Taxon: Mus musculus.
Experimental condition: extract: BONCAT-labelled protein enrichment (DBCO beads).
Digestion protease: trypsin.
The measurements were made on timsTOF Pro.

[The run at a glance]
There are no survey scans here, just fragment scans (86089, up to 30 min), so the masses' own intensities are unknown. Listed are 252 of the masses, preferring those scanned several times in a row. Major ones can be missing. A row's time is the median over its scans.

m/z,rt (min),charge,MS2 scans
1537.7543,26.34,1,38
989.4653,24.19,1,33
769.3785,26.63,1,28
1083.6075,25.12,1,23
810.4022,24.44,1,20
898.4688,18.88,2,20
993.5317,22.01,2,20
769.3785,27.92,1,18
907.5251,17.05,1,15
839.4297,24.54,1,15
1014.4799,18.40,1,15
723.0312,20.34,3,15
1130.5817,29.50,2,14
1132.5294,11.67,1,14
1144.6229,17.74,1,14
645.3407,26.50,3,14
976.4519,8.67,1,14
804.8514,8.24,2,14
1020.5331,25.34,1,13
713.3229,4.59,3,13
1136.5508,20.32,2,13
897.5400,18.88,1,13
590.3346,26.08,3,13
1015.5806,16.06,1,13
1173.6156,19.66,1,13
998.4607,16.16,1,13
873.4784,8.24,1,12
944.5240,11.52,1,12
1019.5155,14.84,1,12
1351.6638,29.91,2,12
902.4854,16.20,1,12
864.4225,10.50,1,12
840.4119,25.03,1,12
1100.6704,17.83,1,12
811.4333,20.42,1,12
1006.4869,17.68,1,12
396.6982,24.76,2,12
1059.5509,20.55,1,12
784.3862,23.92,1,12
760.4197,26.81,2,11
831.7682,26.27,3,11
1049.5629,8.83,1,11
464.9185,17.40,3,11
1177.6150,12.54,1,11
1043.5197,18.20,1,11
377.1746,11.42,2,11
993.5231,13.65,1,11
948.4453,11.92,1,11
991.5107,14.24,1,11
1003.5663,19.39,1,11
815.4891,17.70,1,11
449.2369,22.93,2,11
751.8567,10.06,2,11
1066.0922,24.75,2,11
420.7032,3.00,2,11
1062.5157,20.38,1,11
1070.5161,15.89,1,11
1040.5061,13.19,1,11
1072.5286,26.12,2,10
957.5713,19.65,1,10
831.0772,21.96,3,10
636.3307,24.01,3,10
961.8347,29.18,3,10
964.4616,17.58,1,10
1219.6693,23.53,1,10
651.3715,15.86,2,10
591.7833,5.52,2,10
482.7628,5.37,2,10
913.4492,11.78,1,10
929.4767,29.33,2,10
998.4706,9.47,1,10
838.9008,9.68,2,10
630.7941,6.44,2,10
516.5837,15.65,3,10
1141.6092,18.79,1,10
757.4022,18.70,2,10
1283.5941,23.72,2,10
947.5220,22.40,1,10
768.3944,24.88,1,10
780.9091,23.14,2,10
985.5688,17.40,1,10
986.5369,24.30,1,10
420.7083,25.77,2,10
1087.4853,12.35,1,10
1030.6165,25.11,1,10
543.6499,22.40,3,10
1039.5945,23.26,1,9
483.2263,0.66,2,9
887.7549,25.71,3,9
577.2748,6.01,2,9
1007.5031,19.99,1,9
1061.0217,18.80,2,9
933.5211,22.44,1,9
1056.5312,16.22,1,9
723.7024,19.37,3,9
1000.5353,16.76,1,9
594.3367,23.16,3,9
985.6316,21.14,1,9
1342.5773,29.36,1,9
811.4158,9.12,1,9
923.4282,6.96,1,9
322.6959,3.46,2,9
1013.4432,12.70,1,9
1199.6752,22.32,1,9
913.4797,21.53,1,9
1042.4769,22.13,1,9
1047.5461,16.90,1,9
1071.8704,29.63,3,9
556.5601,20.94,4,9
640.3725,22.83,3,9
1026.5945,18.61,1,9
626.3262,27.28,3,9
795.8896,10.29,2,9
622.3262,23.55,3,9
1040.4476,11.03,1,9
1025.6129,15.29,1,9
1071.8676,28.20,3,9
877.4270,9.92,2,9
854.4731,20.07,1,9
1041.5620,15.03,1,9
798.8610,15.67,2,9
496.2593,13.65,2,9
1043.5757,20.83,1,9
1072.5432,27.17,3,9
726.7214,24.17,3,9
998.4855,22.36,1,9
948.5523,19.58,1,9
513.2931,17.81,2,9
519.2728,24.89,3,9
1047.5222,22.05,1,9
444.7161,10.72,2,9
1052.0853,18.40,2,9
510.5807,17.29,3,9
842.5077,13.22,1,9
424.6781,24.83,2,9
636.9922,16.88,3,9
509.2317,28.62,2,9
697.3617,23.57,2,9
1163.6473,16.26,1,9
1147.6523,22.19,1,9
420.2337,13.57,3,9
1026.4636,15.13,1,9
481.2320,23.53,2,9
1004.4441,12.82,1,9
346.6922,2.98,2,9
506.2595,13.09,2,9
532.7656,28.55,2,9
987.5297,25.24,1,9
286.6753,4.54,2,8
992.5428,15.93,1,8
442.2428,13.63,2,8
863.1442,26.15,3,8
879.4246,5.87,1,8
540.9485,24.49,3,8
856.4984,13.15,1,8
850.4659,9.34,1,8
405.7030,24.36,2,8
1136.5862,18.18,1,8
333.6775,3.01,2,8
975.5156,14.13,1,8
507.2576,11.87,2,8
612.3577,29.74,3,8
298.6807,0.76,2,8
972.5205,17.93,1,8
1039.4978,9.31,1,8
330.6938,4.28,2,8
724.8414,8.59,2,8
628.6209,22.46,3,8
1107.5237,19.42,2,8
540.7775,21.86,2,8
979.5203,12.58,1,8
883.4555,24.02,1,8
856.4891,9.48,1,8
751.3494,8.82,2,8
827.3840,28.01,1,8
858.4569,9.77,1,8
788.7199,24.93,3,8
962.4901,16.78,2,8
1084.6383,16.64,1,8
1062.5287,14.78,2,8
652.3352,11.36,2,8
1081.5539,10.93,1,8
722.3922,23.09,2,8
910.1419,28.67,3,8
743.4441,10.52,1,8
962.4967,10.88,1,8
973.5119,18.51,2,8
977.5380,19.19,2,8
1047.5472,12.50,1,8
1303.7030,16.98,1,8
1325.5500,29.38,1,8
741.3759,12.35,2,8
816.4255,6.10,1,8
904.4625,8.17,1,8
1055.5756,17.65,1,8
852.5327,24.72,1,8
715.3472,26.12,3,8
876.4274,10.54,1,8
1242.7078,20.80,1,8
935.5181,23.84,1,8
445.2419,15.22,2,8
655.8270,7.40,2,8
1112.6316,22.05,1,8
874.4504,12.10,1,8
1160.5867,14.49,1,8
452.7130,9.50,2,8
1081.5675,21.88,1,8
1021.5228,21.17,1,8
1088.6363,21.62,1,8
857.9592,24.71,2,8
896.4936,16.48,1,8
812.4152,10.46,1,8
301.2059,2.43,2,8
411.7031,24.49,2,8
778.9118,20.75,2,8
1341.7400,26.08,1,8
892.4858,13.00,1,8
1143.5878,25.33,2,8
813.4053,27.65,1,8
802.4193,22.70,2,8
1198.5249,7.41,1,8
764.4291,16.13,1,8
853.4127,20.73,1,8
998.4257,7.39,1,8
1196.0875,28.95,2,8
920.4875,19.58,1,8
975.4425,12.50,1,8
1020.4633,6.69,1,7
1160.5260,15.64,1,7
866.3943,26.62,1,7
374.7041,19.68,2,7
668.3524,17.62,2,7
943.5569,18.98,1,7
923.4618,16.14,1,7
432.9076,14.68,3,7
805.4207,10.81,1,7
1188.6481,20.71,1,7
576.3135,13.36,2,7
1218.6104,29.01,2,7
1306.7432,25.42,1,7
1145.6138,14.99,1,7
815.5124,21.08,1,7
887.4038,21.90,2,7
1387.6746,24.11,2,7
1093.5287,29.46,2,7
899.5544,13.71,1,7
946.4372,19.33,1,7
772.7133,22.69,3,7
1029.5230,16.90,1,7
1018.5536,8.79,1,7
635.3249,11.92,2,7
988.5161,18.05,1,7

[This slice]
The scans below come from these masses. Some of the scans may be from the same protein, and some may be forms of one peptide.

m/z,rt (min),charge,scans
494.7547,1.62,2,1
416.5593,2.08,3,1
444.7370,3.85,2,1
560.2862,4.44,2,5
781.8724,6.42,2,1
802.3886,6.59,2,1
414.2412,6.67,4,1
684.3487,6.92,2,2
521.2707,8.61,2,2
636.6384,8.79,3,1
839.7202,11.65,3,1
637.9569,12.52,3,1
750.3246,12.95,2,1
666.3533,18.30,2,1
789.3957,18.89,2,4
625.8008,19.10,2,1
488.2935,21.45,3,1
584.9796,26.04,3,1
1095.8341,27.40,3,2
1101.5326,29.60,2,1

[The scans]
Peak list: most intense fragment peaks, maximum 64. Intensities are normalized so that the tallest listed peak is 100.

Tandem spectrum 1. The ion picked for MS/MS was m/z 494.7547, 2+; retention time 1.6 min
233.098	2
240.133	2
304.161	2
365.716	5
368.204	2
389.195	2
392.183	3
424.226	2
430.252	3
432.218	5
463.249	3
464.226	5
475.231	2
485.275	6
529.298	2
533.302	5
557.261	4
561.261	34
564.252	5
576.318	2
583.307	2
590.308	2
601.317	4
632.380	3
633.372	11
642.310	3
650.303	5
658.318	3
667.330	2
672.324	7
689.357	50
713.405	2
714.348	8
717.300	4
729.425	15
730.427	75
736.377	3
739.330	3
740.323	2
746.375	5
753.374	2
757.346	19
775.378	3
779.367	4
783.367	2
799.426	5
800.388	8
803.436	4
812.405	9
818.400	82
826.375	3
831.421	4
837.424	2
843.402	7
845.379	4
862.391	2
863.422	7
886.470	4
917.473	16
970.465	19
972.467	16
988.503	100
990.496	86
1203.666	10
Candidate: AVEKEQER [secure]
Peak annotations: 304.16 (y2); 432.22 (y3); 561.26 (y4); 689.36 (y5); 818.40 (y6); 917.47 (y7); 672.32 (y5-17); 800.39 (y6-18); 988.50 (precursor)

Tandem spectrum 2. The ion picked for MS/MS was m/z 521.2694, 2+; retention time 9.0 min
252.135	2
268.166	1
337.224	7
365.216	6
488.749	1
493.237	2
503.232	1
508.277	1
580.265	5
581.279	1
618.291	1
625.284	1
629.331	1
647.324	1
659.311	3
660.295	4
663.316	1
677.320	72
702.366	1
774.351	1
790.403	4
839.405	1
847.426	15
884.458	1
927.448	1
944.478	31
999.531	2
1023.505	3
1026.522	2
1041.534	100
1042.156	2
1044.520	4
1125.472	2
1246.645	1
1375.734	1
Candidate: PPGIPSSGSSR [secure]
Peak annotations: 493.24 (y5); 580.27 (y6); 677.32 (y7); 790.40 (y8); 847.43 (y9); 944.48 (y10); 252.14 (b3); 365.22 (b4); 659.31 (y7-18); 660.30 (y7-17); 927.45 (y10-17); 337.22 (a4); 1041.53 (precursor); 268.17 (int. PGI)

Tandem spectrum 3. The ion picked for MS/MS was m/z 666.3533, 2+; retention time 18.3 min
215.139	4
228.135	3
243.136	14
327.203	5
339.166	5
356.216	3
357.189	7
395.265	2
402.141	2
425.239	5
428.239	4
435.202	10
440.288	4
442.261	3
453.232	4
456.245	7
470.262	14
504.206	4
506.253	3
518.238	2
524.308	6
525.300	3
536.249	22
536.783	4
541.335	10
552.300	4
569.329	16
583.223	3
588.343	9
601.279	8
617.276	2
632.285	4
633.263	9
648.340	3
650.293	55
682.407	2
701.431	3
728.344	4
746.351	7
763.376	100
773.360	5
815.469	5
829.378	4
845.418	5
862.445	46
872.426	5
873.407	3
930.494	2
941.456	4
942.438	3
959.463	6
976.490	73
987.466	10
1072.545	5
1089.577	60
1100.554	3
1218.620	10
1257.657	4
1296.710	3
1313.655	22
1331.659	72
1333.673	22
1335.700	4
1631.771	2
Candidate: IEINVLNTC(+57.02)QK [secure]
Peak annotations: 435.20 (y3); 536.25 (y4); 650.29 (y5); 763.38 (y6); 862.45 (y7); 976.49 (y8); 1089.58 (y9); 1218.62 (y10); 243.14 (b2); 356.22 (b3); 470.26 (b4); 569.33 (b5); 682.41 (b6); 518.24 (y4-18); 632.29 (y5-18); 633.26 (y5-17); 746.35 (y6-17); 845.42 (y7-17); 959.46 (y8-17); 1072.55 (y9-17); 536.78 (y9-17^2); 453.23 (b4-17); 552.30 (b5-17); 215.14 (a2); 541.34 (a5); 228.14 (int. IN); 327.20 (int. INV); 440.29 (int. INVL); 456.25 (int. EINV)

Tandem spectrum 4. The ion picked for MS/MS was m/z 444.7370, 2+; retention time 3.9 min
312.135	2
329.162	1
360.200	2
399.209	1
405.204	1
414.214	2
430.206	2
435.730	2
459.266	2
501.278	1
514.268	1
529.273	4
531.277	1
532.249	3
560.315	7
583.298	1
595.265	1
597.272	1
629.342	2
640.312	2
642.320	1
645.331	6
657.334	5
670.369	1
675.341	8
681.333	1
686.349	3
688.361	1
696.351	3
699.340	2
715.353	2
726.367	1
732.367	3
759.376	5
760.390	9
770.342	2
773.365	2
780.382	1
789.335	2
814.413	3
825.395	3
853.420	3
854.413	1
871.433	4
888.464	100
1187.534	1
Candidate: GRDTVQGR [secure]
Peak annotations: 360.20 (y3); 459.27 (y4); 560.32 (y5); 675.34 (y6); 329.16 (b3); 430.21 (b4); 529.27 (b5); 657.33 (b6); 814.41 (y7-17); 312.14 (b3-17); 640.31 (b6-17); 696.35 (b7-18); 501.28 (a5); 629.34 (a6); 435.73 (precursor-18^2); 888.46 (precursor)

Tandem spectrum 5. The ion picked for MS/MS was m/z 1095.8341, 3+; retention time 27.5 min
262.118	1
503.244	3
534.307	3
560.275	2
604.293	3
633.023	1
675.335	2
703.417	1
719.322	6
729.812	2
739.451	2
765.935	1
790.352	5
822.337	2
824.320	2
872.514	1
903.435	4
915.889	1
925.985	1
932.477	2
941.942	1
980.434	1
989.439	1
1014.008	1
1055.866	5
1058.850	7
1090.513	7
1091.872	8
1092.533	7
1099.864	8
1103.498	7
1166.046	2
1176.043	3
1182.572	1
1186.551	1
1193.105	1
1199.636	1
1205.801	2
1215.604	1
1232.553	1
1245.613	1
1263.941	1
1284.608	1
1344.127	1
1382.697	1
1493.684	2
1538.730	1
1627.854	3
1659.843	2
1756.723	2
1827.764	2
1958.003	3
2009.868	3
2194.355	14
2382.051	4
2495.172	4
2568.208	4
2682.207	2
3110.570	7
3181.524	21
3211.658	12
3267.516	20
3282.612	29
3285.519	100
Candidate: unidentified

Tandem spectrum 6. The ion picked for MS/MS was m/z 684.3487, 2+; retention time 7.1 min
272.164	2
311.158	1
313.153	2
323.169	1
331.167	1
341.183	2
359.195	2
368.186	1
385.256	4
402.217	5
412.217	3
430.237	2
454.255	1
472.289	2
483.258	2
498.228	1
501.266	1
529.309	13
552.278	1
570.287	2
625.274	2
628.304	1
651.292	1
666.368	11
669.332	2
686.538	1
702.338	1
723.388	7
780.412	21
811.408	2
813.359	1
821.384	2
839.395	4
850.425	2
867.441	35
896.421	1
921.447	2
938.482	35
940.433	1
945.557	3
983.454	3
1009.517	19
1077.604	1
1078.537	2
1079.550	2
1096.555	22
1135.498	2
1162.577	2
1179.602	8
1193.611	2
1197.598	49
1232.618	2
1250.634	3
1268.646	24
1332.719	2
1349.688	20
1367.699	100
Candidate: VATSAASGGHGSPLR [probable]
Peak annotations: 385.26 (y3); 472.29 (y4); 529.31 (y5); 666.37 (y6); 723.39 (y7); 780.41 (y8); 867.44 (y9); 938.48 (y10); 1009.52 (y11); 1096.56 (y12); 1197.60 (y13); 1268.65 (y14); 272.16 (b3); 359.20 (b4); 501.27 (b6); 702.34 (b9); 839.40 (b10); 896.42 (b11); 983.45 (b12); 850.43 (y9-17); 921.45 (y10-17); 1078.54 (y12-18); 1179.60 (y13-18); 1250.63 (y14-18); 341.18 (b4-18); 412.22 (b5-18); 483.26 (b6-18); 570.29 (b7-18); 821.38 (b10-18); 811.41 (a10); 1367.70 (precursor)

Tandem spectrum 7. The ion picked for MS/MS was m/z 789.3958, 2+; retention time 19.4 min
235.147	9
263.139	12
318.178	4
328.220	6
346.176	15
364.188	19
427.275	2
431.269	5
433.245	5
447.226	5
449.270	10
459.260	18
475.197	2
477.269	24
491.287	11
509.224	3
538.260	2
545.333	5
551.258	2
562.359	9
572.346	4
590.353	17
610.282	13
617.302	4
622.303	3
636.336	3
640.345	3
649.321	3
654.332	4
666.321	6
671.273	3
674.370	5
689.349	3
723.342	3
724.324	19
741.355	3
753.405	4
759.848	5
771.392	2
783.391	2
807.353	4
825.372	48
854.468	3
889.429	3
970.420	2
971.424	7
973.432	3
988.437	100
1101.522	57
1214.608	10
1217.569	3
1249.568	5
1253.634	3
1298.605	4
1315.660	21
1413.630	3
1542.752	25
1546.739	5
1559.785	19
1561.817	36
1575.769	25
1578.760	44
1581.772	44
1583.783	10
Candidate: YVTLIYTNYENGK [secure]
Peak annotations: 318.18 (y3); 447.23 (y4); 610.28 (y5); 724.32 (y6); 825.37 (y7); 988.44 (y8); 1101.52 (y9); 551.26 (y9^2); 1214.61 (y10); 1315.66 (y11); 263.14 (b2); 364.19 (b3); 477.27 (b4); 590.35 (b5); 753.41 (b6); 854.47 (b7); 807.35 (y7-18); 970.42 (y8-18); 971.42 (y8-17); 1298.61 (y11-17); 649.32 (y11-18^2); 346.18 (b3-18); 459.26 (b4-18); 572.35 (b5-18); 235.15 (a2); 562.36 (a5); 491.29 (int. TLIY)

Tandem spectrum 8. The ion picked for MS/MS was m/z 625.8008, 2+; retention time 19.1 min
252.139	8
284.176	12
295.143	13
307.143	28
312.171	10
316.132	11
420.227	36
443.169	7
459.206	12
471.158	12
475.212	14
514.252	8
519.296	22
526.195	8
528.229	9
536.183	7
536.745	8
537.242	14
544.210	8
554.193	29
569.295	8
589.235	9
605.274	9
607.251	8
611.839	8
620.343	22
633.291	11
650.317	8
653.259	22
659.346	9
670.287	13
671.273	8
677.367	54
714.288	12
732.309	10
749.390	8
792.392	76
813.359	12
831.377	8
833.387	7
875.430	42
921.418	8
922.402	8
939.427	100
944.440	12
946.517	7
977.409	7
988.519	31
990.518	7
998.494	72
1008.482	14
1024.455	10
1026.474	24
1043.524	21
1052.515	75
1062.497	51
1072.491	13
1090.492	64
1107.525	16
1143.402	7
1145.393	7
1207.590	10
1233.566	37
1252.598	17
Candidate: (+27.99)-WLMDGTVLC(+57.02)K [probable]
Peak annotations: 307.14 (y2); 420.23 (y3); 519.30 (y4); 620.34 (y5); 677.37 (y6); 792.39 (y7); 459.21 (b3); 732.31 (b6); 831.38 (b7); 714.29 (b6-18); 813.36 (b7-18)

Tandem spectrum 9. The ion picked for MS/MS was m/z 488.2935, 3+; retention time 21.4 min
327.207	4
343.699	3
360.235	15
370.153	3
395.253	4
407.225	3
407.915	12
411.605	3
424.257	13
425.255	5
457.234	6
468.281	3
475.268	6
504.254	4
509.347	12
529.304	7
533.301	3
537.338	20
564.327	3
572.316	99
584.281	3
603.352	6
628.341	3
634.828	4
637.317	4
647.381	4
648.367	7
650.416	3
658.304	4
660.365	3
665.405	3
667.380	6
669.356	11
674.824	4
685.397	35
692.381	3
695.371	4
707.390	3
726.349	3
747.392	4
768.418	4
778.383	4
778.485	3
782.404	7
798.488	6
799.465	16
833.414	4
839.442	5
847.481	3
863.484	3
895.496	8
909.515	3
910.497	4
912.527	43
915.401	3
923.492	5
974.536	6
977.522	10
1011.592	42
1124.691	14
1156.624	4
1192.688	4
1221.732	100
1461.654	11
Candidate: LQPIVNLLPDKGR [secure]
Peak annotations: 360.24 (y3); 475.27 (y4); 572.32 (y5); 685.40 (y6); 798.49 (y7); 912.53 (y8); 1011.59 (y9); 1124.69 (y10); 1221.73 (y11); 407.92 (y11^3); 665.41 (b6); 778.49 (b7); 667.38 (y6-18); 895.50 (y8-17); 647.38 (b6-18); 648.37 (b6-17); 424.26 (int. PIVN); 537.34 (int. PIVNL)

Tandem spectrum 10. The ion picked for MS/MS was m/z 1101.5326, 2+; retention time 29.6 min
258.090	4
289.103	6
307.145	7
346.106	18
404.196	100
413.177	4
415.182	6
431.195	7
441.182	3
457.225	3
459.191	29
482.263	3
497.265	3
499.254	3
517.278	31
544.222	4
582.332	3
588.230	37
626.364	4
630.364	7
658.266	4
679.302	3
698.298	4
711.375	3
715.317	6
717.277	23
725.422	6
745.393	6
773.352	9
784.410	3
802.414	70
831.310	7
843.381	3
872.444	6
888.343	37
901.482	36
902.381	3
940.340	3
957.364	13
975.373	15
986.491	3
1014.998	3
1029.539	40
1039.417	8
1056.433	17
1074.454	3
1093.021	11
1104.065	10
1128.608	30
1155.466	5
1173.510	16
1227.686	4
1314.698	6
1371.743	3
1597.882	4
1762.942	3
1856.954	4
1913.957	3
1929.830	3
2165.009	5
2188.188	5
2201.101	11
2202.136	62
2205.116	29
Candidate: (+42.01)-MDGLEENGSVVQVGDLLPC(+57.02)K [secure]
Peak annotations: 307.15 (y2); 404.20 (y3); 517.28 (y4); 630.36 (y5); 745.39 (y6); 802.41 (y7); 901.48 (y8); 1029.54 (y9); 1128.61 (y10); 1227.69 (y11); 1314.70 (y12); 1371.74 (y13); 872.44 (y16^2); 1856.95 (y17); 1913.96 (y18); 1015.00 (y19^2); 346.11 (b3); 459.19 (b4); 588.23 (b5); 717.28 (b6); 831.31 (b7); 888.34 (b8); 975.37 (b9); 1074.45 (b10); 1173.51 (b11); 784.41 (y7-18); 441.18 (b4-18); 957.36 (b9-18); 1056.43 (b10-18); 431.20 (a4); 1093.02 (precursor-17^2); 258.09 (int. PC(+57.02)); 415.18 (int. DGLE)

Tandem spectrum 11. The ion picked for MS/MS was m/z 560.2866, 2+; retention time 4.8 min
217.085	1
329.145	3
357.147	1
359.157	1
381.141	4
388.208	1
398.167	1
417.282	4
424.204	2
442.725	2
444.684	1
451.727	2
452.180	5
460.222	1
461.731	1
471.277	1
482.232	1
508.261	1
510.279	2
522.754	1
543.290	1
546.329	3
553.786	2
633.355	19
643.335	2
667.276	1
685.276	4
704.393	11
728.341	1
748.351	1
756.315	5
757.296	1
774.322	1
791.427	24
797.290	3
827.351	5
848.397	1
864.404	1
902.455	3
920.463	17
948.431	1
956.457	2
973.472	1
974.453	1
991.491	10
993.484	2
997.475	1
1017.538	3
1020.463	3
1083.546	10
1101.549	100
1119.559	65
Candidate: QAESASEAAKK [secure]
Peak annotations: 417.28 (y4); 546.33 (y5); 633.36 (y6); 704.39 (y7); 791.43 (y8); 920.46 (y9); 991.49 (y10); 329.15 (b3); 774.32 (b8); 973.47 (b10); 902.46 (y9-18); 451.73 (y9-18^2); 398.17 (b4-18); 685.28 (b7-18); 756.32 (b8-18); 757.30 (b8-17); 827.35 (b9-18); 1119.56 (precursor); 359.16 (int. AESA)

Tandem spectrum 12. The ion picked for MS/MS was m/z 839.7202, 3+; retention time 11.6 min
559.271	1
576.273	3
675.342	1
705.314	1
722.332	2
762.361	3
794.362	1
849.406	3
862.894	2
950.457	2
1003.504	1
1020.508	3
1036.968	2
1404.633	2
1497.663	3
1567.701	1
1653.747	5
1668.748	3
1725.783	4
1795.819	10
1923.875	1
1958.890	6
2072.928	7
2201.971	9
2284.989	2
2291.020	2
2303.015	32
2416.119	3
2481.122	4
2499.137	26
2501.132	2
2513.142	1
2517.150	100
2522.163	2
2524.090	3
Candidate: TLTENYAARPDGDYTSSVNGGNSK [secure]
Peak annotations: 576.27 (y6); 675.34 (y7); 849.41 (y9); 950.46 (y10); 1653.75 (y16); 862.89 (y17^2); 1795.82 (y18); 1958.89 (y19); 2072.93 (y20); 1036.97 (y20^2); 2201.97 (y21); 2303.02 (y22); 2416.12 (y23); 559.27 (b5); 722.33 (b6); 1020.51 (b9); 1404.63 (b13); 1567.70 (b14); 1668.75 (b15); 2284.99 (y22-18); 705.31 (b6-17); 1923.88 (b18-18); 2517.15 (precursor)

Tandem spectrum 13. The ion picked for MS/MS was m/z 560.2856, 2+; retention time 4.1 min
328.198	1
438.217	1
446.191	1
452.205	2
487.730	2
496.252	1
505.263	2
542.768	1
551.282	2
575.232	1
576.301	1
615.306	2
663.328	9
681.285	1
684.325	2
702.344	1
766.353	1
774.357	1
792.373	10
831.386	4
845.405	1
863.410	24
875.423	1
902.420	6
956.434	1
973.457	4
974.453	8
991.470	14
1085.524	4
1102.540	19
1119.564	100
Candidate: KQAESASEAAK [secure]
Peak annotations: 505.26 (y5); 576.30 (y6); 663.33 (y7); 792.37 (y8); 863.41 (y9); 991.47 (y10); 328.20 (b3); 615.31 (b6); 702.34 (b7); 831.39 (b8); 902.42 (b9); 973.46 (b10); 774.36 (y8-18); 845.41 (y9-18); 974.45 (y10-17); 487.73 (y10-17^2); 684.33 (b7-18); 956.43 (b10-17); 551.28 (precursor-18^2); 1119.56 (precursor)

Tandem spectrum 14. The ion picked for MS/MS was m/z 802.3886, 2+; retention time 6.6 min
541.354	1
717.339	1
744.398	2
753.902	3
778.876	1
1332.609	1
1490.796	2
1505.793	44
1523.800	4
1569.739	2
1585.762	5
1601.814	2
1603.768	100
Candidate: VATSAASGGHGS(+79.97)PLRR [uncertain]; or VATSAAS(+79.97)GGHGSPLRR [outside chance]; or VATS(+79.97)AASGGHGSPLRR [outside chance]
Same sequence; the site is what is uncertain.
Peak annotations for the leading candidate: 541.35 (y4); 1332.61 (y13); 717.34 (y14^2); 1603.77 (precursor)

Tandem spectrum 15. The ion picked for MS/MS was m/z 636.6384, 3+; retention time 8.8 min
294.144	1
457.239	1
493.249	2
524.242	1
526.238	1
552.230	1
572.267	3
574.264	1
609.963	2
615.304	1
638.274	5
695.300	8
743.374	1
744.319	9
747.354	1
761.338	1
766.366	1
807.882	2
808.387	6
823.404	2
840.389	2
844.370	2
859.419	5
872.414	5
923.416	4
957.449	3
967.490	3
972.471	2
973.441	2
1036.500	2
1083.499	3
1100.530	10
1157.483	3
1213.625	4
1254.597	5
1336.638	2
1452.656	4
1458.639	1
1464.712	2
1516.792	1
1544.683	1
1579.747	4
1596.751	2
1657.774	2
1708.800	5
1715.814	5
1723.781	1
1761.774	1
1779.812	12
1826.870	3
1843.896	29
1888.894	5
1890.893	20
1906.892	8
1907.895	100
Candidate: KGAAEDGDKLDIGNTEM(+15.99)K [secure]
Peak annotations: 294.14 (y2); 524.24 (y4); 638.27 (y5); 695.30 (y6); 808.39 (y7); 923.42 (y8); 1036.50 (y9); 1336.64 (y12); 1779.81 (y17); 457.24 (b5); 572.27 (b6); 744.32 (b8); 872.41 (b9); 493.25 (b10^2); 1100.53 (b11); 1213.63 (b12); 743.37 (b15^2); 807.88 (b16^2); 1761.77 (b17); 859.42 (y8-64); 1715.81 (y17-64); 967.49 (b10-18); 1083.50 (b11-17); 1596.75 (b16-18); 615.30 (precursor-64^3); 1907.90 (precursor)

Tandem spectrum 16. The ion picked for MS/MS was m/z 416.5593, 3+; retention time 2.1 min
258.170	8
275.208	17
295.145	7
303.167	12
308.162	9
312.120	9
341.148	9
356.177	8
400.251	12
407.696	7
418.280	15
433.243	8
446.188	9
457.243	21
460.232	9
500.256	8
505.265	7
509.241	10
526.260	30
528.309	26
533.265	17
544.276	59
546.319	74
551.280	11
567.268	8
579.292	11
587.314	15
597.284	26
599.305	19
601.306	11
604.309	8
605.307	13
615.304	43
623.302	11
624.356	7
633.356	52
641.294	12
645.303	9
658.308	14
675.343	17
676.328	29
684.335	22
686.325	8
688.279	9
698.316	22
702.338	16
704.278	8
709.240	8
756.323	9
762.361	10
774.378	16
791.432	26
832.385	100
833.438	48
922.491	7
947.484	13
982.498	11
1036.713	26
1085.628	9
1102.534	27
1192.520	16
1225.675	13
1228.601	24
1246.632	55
Relative to scan 11, this peptide measures about 128.10 Da heavier. Recurring here: scan 11's y5, y6 and y8. Moved by the same mass: scan 11's b3 to 457.24 (b4 here).
Candidate: KQAESASEAAKK [secure]
Peak annotations: 275.21 (y2); 546.32 (y5); 633.36 (y6); 791.43 (y8); 457.24 (b4); 544.28 (b5); 615.30 (b6); 308.16 (b6^2); 702.34 (b7); 551.28 (b11^2); 400.25 (y4-17); 528.31 (y5-18); 1102.53 (y11-17); 526.26 (b5-18); 684.34 (b7-18); 587.31 (a6)

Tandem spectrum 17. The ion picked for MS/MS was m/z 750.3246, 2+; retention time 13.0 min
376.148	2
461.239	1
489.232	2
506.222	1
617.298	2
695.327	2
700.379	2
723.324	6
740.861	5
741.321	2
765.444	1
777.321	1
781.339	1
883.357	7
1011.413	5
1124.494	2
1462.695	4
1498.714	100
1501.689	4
Candidate: PDYIQC(+57.02)PYC(+57.02)QR [probable]
Peak annotations: 723.32 (y5); 883.36 (y6); 1011.41 (y7); 1124.49 (y8); 376.15 (b3); 489.23 (b4); 617.30 (b5); 777.32 (b6); 461.24 (a4); 741.32 (precursor-18^2)

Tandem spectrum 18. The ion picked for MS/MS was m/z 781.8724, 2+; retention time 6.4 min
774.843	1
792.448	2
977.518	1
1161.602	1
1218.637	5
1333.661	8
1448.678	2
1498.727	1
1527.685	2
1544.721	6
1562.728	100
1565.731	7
Candidate: NDDGPSGQTSESLKK [probable]
Peak annotations: 792.45 (y7); 977.52 (y9); 1161.60 (y11); 1218.64 (y12); 1333.66 (y13); 1448.68 (y14); 1562.73 (precursor)

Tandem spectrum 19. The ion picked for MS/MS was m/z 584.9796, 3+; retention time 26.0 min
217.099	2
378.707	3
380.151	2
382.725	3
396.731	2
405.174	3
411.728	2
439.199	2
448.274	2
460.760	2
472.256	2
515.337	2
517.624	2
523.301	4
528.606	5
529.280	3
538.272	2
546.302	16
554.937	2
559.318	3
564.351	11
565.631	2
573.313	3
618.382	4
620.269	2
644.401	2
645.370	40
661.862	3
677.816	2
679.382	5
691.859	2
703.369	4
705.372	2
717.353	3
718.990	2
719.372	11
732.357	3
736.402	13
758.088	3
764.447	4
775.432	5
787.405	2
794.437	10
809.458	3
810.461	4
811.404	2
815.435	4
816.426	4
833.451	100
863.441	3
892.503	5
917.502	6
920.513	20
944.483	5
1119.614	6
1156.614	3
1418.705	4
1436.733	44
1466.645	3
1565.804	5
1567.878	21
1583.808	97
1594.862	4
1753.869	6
Candidate: LRFEVFQPGDYIIR [probable]
Peak annotations: 564.35 (y4); 679.38 (y5); 736.40 (y6); 833.45 (y7); 546.30 (b4); 645.37 (b5); 396.73 (b6^2); 920.51 (b7); 460.76 (b7^2); 719.37 (y6-17); 815.44 (y7-18); 816.43 (y7-17); 944.48 (y8-17); 472.26 (y8-18^2); 529.28 (b4-17); 892.50 (a7)

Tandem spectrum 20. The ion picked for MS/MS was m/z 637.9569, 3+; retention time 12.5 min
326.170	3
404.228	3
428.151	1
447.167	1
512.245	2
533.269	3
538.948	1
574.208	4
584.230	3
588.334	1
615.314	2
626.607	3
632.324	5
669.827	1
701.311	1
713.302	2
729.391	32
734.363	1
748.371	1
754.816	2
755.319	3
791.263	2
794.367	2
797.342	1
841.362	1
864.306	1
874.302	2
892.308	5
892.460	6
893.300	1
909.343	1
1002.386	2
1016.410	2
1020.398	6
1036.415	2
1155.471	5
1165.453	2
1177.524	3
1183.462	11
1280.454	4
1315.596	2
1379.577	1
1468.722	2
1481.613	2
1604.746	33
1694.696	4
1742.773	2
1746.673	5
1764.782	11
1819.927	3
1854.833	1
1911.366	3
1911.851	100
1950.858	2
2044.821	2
Candidate: FC(+57.02)HEC(+57.02)GTKYPVEWAK [secure]
Peak annotations: 404.23 (y3); 533.27 (y4); 729.39 (y6); 892.46 (y7); 669.83 (y11^2); 1604.75 (y13); 1764.78 (y14); 574.21 (b4); 791.26 (b6); 892.31 (b7); 1020.40 (b8); 1183.46 (b9); 1379.58 (b11); 754.82 (b12^2); 1694.70 (b13); 615.31 (y5-17); 794.37 (y13-17^2); 874.30 (b7-18); 1002.39 (b8-18); 1165.45 (b9-18); 864.31 (a7); 1155.47 (a9); 1911.85 (precursor); 326.17 (int. PVE); 512.25 (int. PVEW); 755.32 (b12^2 iso1)

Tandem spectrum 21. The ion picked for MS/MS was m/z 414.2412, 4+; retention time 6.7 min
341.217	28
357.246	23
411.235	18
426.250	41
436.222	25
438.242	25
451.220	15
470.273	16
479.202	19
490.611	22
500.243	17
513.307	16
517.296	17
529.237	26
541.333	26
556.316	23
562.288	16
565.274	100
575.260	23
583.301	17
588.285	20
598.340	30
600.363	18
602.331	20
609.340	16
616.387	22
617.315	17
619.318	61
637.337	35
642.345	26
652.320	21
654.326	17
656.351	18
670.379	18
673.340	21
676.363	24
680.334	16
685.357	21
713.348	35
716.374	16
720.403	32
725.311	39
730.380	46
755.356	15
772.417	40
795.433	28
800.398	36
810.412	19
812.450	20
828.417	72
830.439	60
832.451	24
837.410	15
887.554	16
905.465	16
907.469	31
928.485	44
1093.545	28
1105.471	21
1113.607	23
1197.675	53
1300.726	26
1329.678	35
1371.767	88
Candidate: GKPASRPQYKPSPLK [probable]
Peak annotations: 357.25 (y3); 541.33 (y5); 1300.73 (y11); 1371.77 (y12); 1113.61 (b10); 598.34 (y10-18^2)

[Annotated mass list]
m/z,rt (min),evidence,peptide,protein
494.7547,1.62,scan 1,AVEKEQER,Hcn1
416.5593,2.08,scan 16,KQAESASEAAKK,Bcap31
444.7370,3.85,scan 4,GRDTVQGR,Cntn2
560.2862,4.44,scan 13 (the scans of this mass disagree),KQAESASEAAK,Bcap31
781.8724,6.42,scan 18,NDDGPSGQTSESLKK,Sltm
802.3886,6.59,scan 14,VATSAASGGHGS(+79.97)PLRR (only a guess),"Map7d2, if the peptide is right"
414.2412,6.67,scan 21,GKPASRPQYKPSPLK,Zc2hc1a
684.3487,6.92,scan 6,VATSAASGGHGSPLR,Map7d2
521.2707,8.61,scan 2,PPGIPSSGSSR,Zc2hc1a
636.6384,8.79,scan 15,KGAAEDGDKLDIGNTEM(+15.99)K,Bcap31
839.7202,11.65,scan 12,TLTENYAARPDGDYTSSVNGGNSK,Zc2hc1a
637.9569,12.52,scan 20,FC(+57.02)HEC(+57.02)GTKYPVEWAK,Zc2hc1a
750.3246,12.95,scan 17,PDYIQC(+57.02)PYC(+57.02)QR,Zc2hc1a
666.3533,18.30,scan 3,IEINVLNTC(+57.02)QK,Map7d2
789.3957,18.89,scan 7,YVTLIYTNYENGK,Gstp1
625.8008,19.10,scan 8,(+27.99)-WLMDGTVLC(+57.02)K,Tagln3
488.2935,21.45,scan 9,LQPIVNLLPDKGR,Rmc1
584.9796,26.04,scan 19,LRFEVFQPGDYIIR,Hcn1 (or a close relative)
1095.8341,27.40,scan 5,unlabelled,-
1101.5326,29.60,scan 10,(+42.01)-MDGLEENGSVVQVGDLLPC(+57.02)K,Zc2hc1a

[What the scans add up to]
- Scans 1 and 19: 2 peptides of Potassium/sodium hyperpolarization-activated cyclic nucleotide-gated channel 1 (Hcn1, O88704). These scans cover residues 108-115 and 480-493 of its 910 residues. 1 of the peptides could also come from a close relative.
- Scans 2, 10, 12, 17, 20 and 21: 6 peptides of Zinc finger C2HC domain-containing protein 1A (Zc2hc1a, Q8BJH1). These scans cover residues 1-20, 117-127, 160-174, 178-188, 262-285 and 298-312 of its 324 residues.
- Scans 3 and 6: 2 peptides of MAP7 domain-containing protein 2 (Map7d2, A2AG50). These scans cover residues 304-318 and 636-646 of its 781 residues. Scan 14 may belong here too.
- Scans 11, 13, 15 and 16: 4 peptides of B-cell receptor-associated protein 31 (Bcap31, Q61335). These scans cover residues 138-149 and 159-176 of its 245 residues.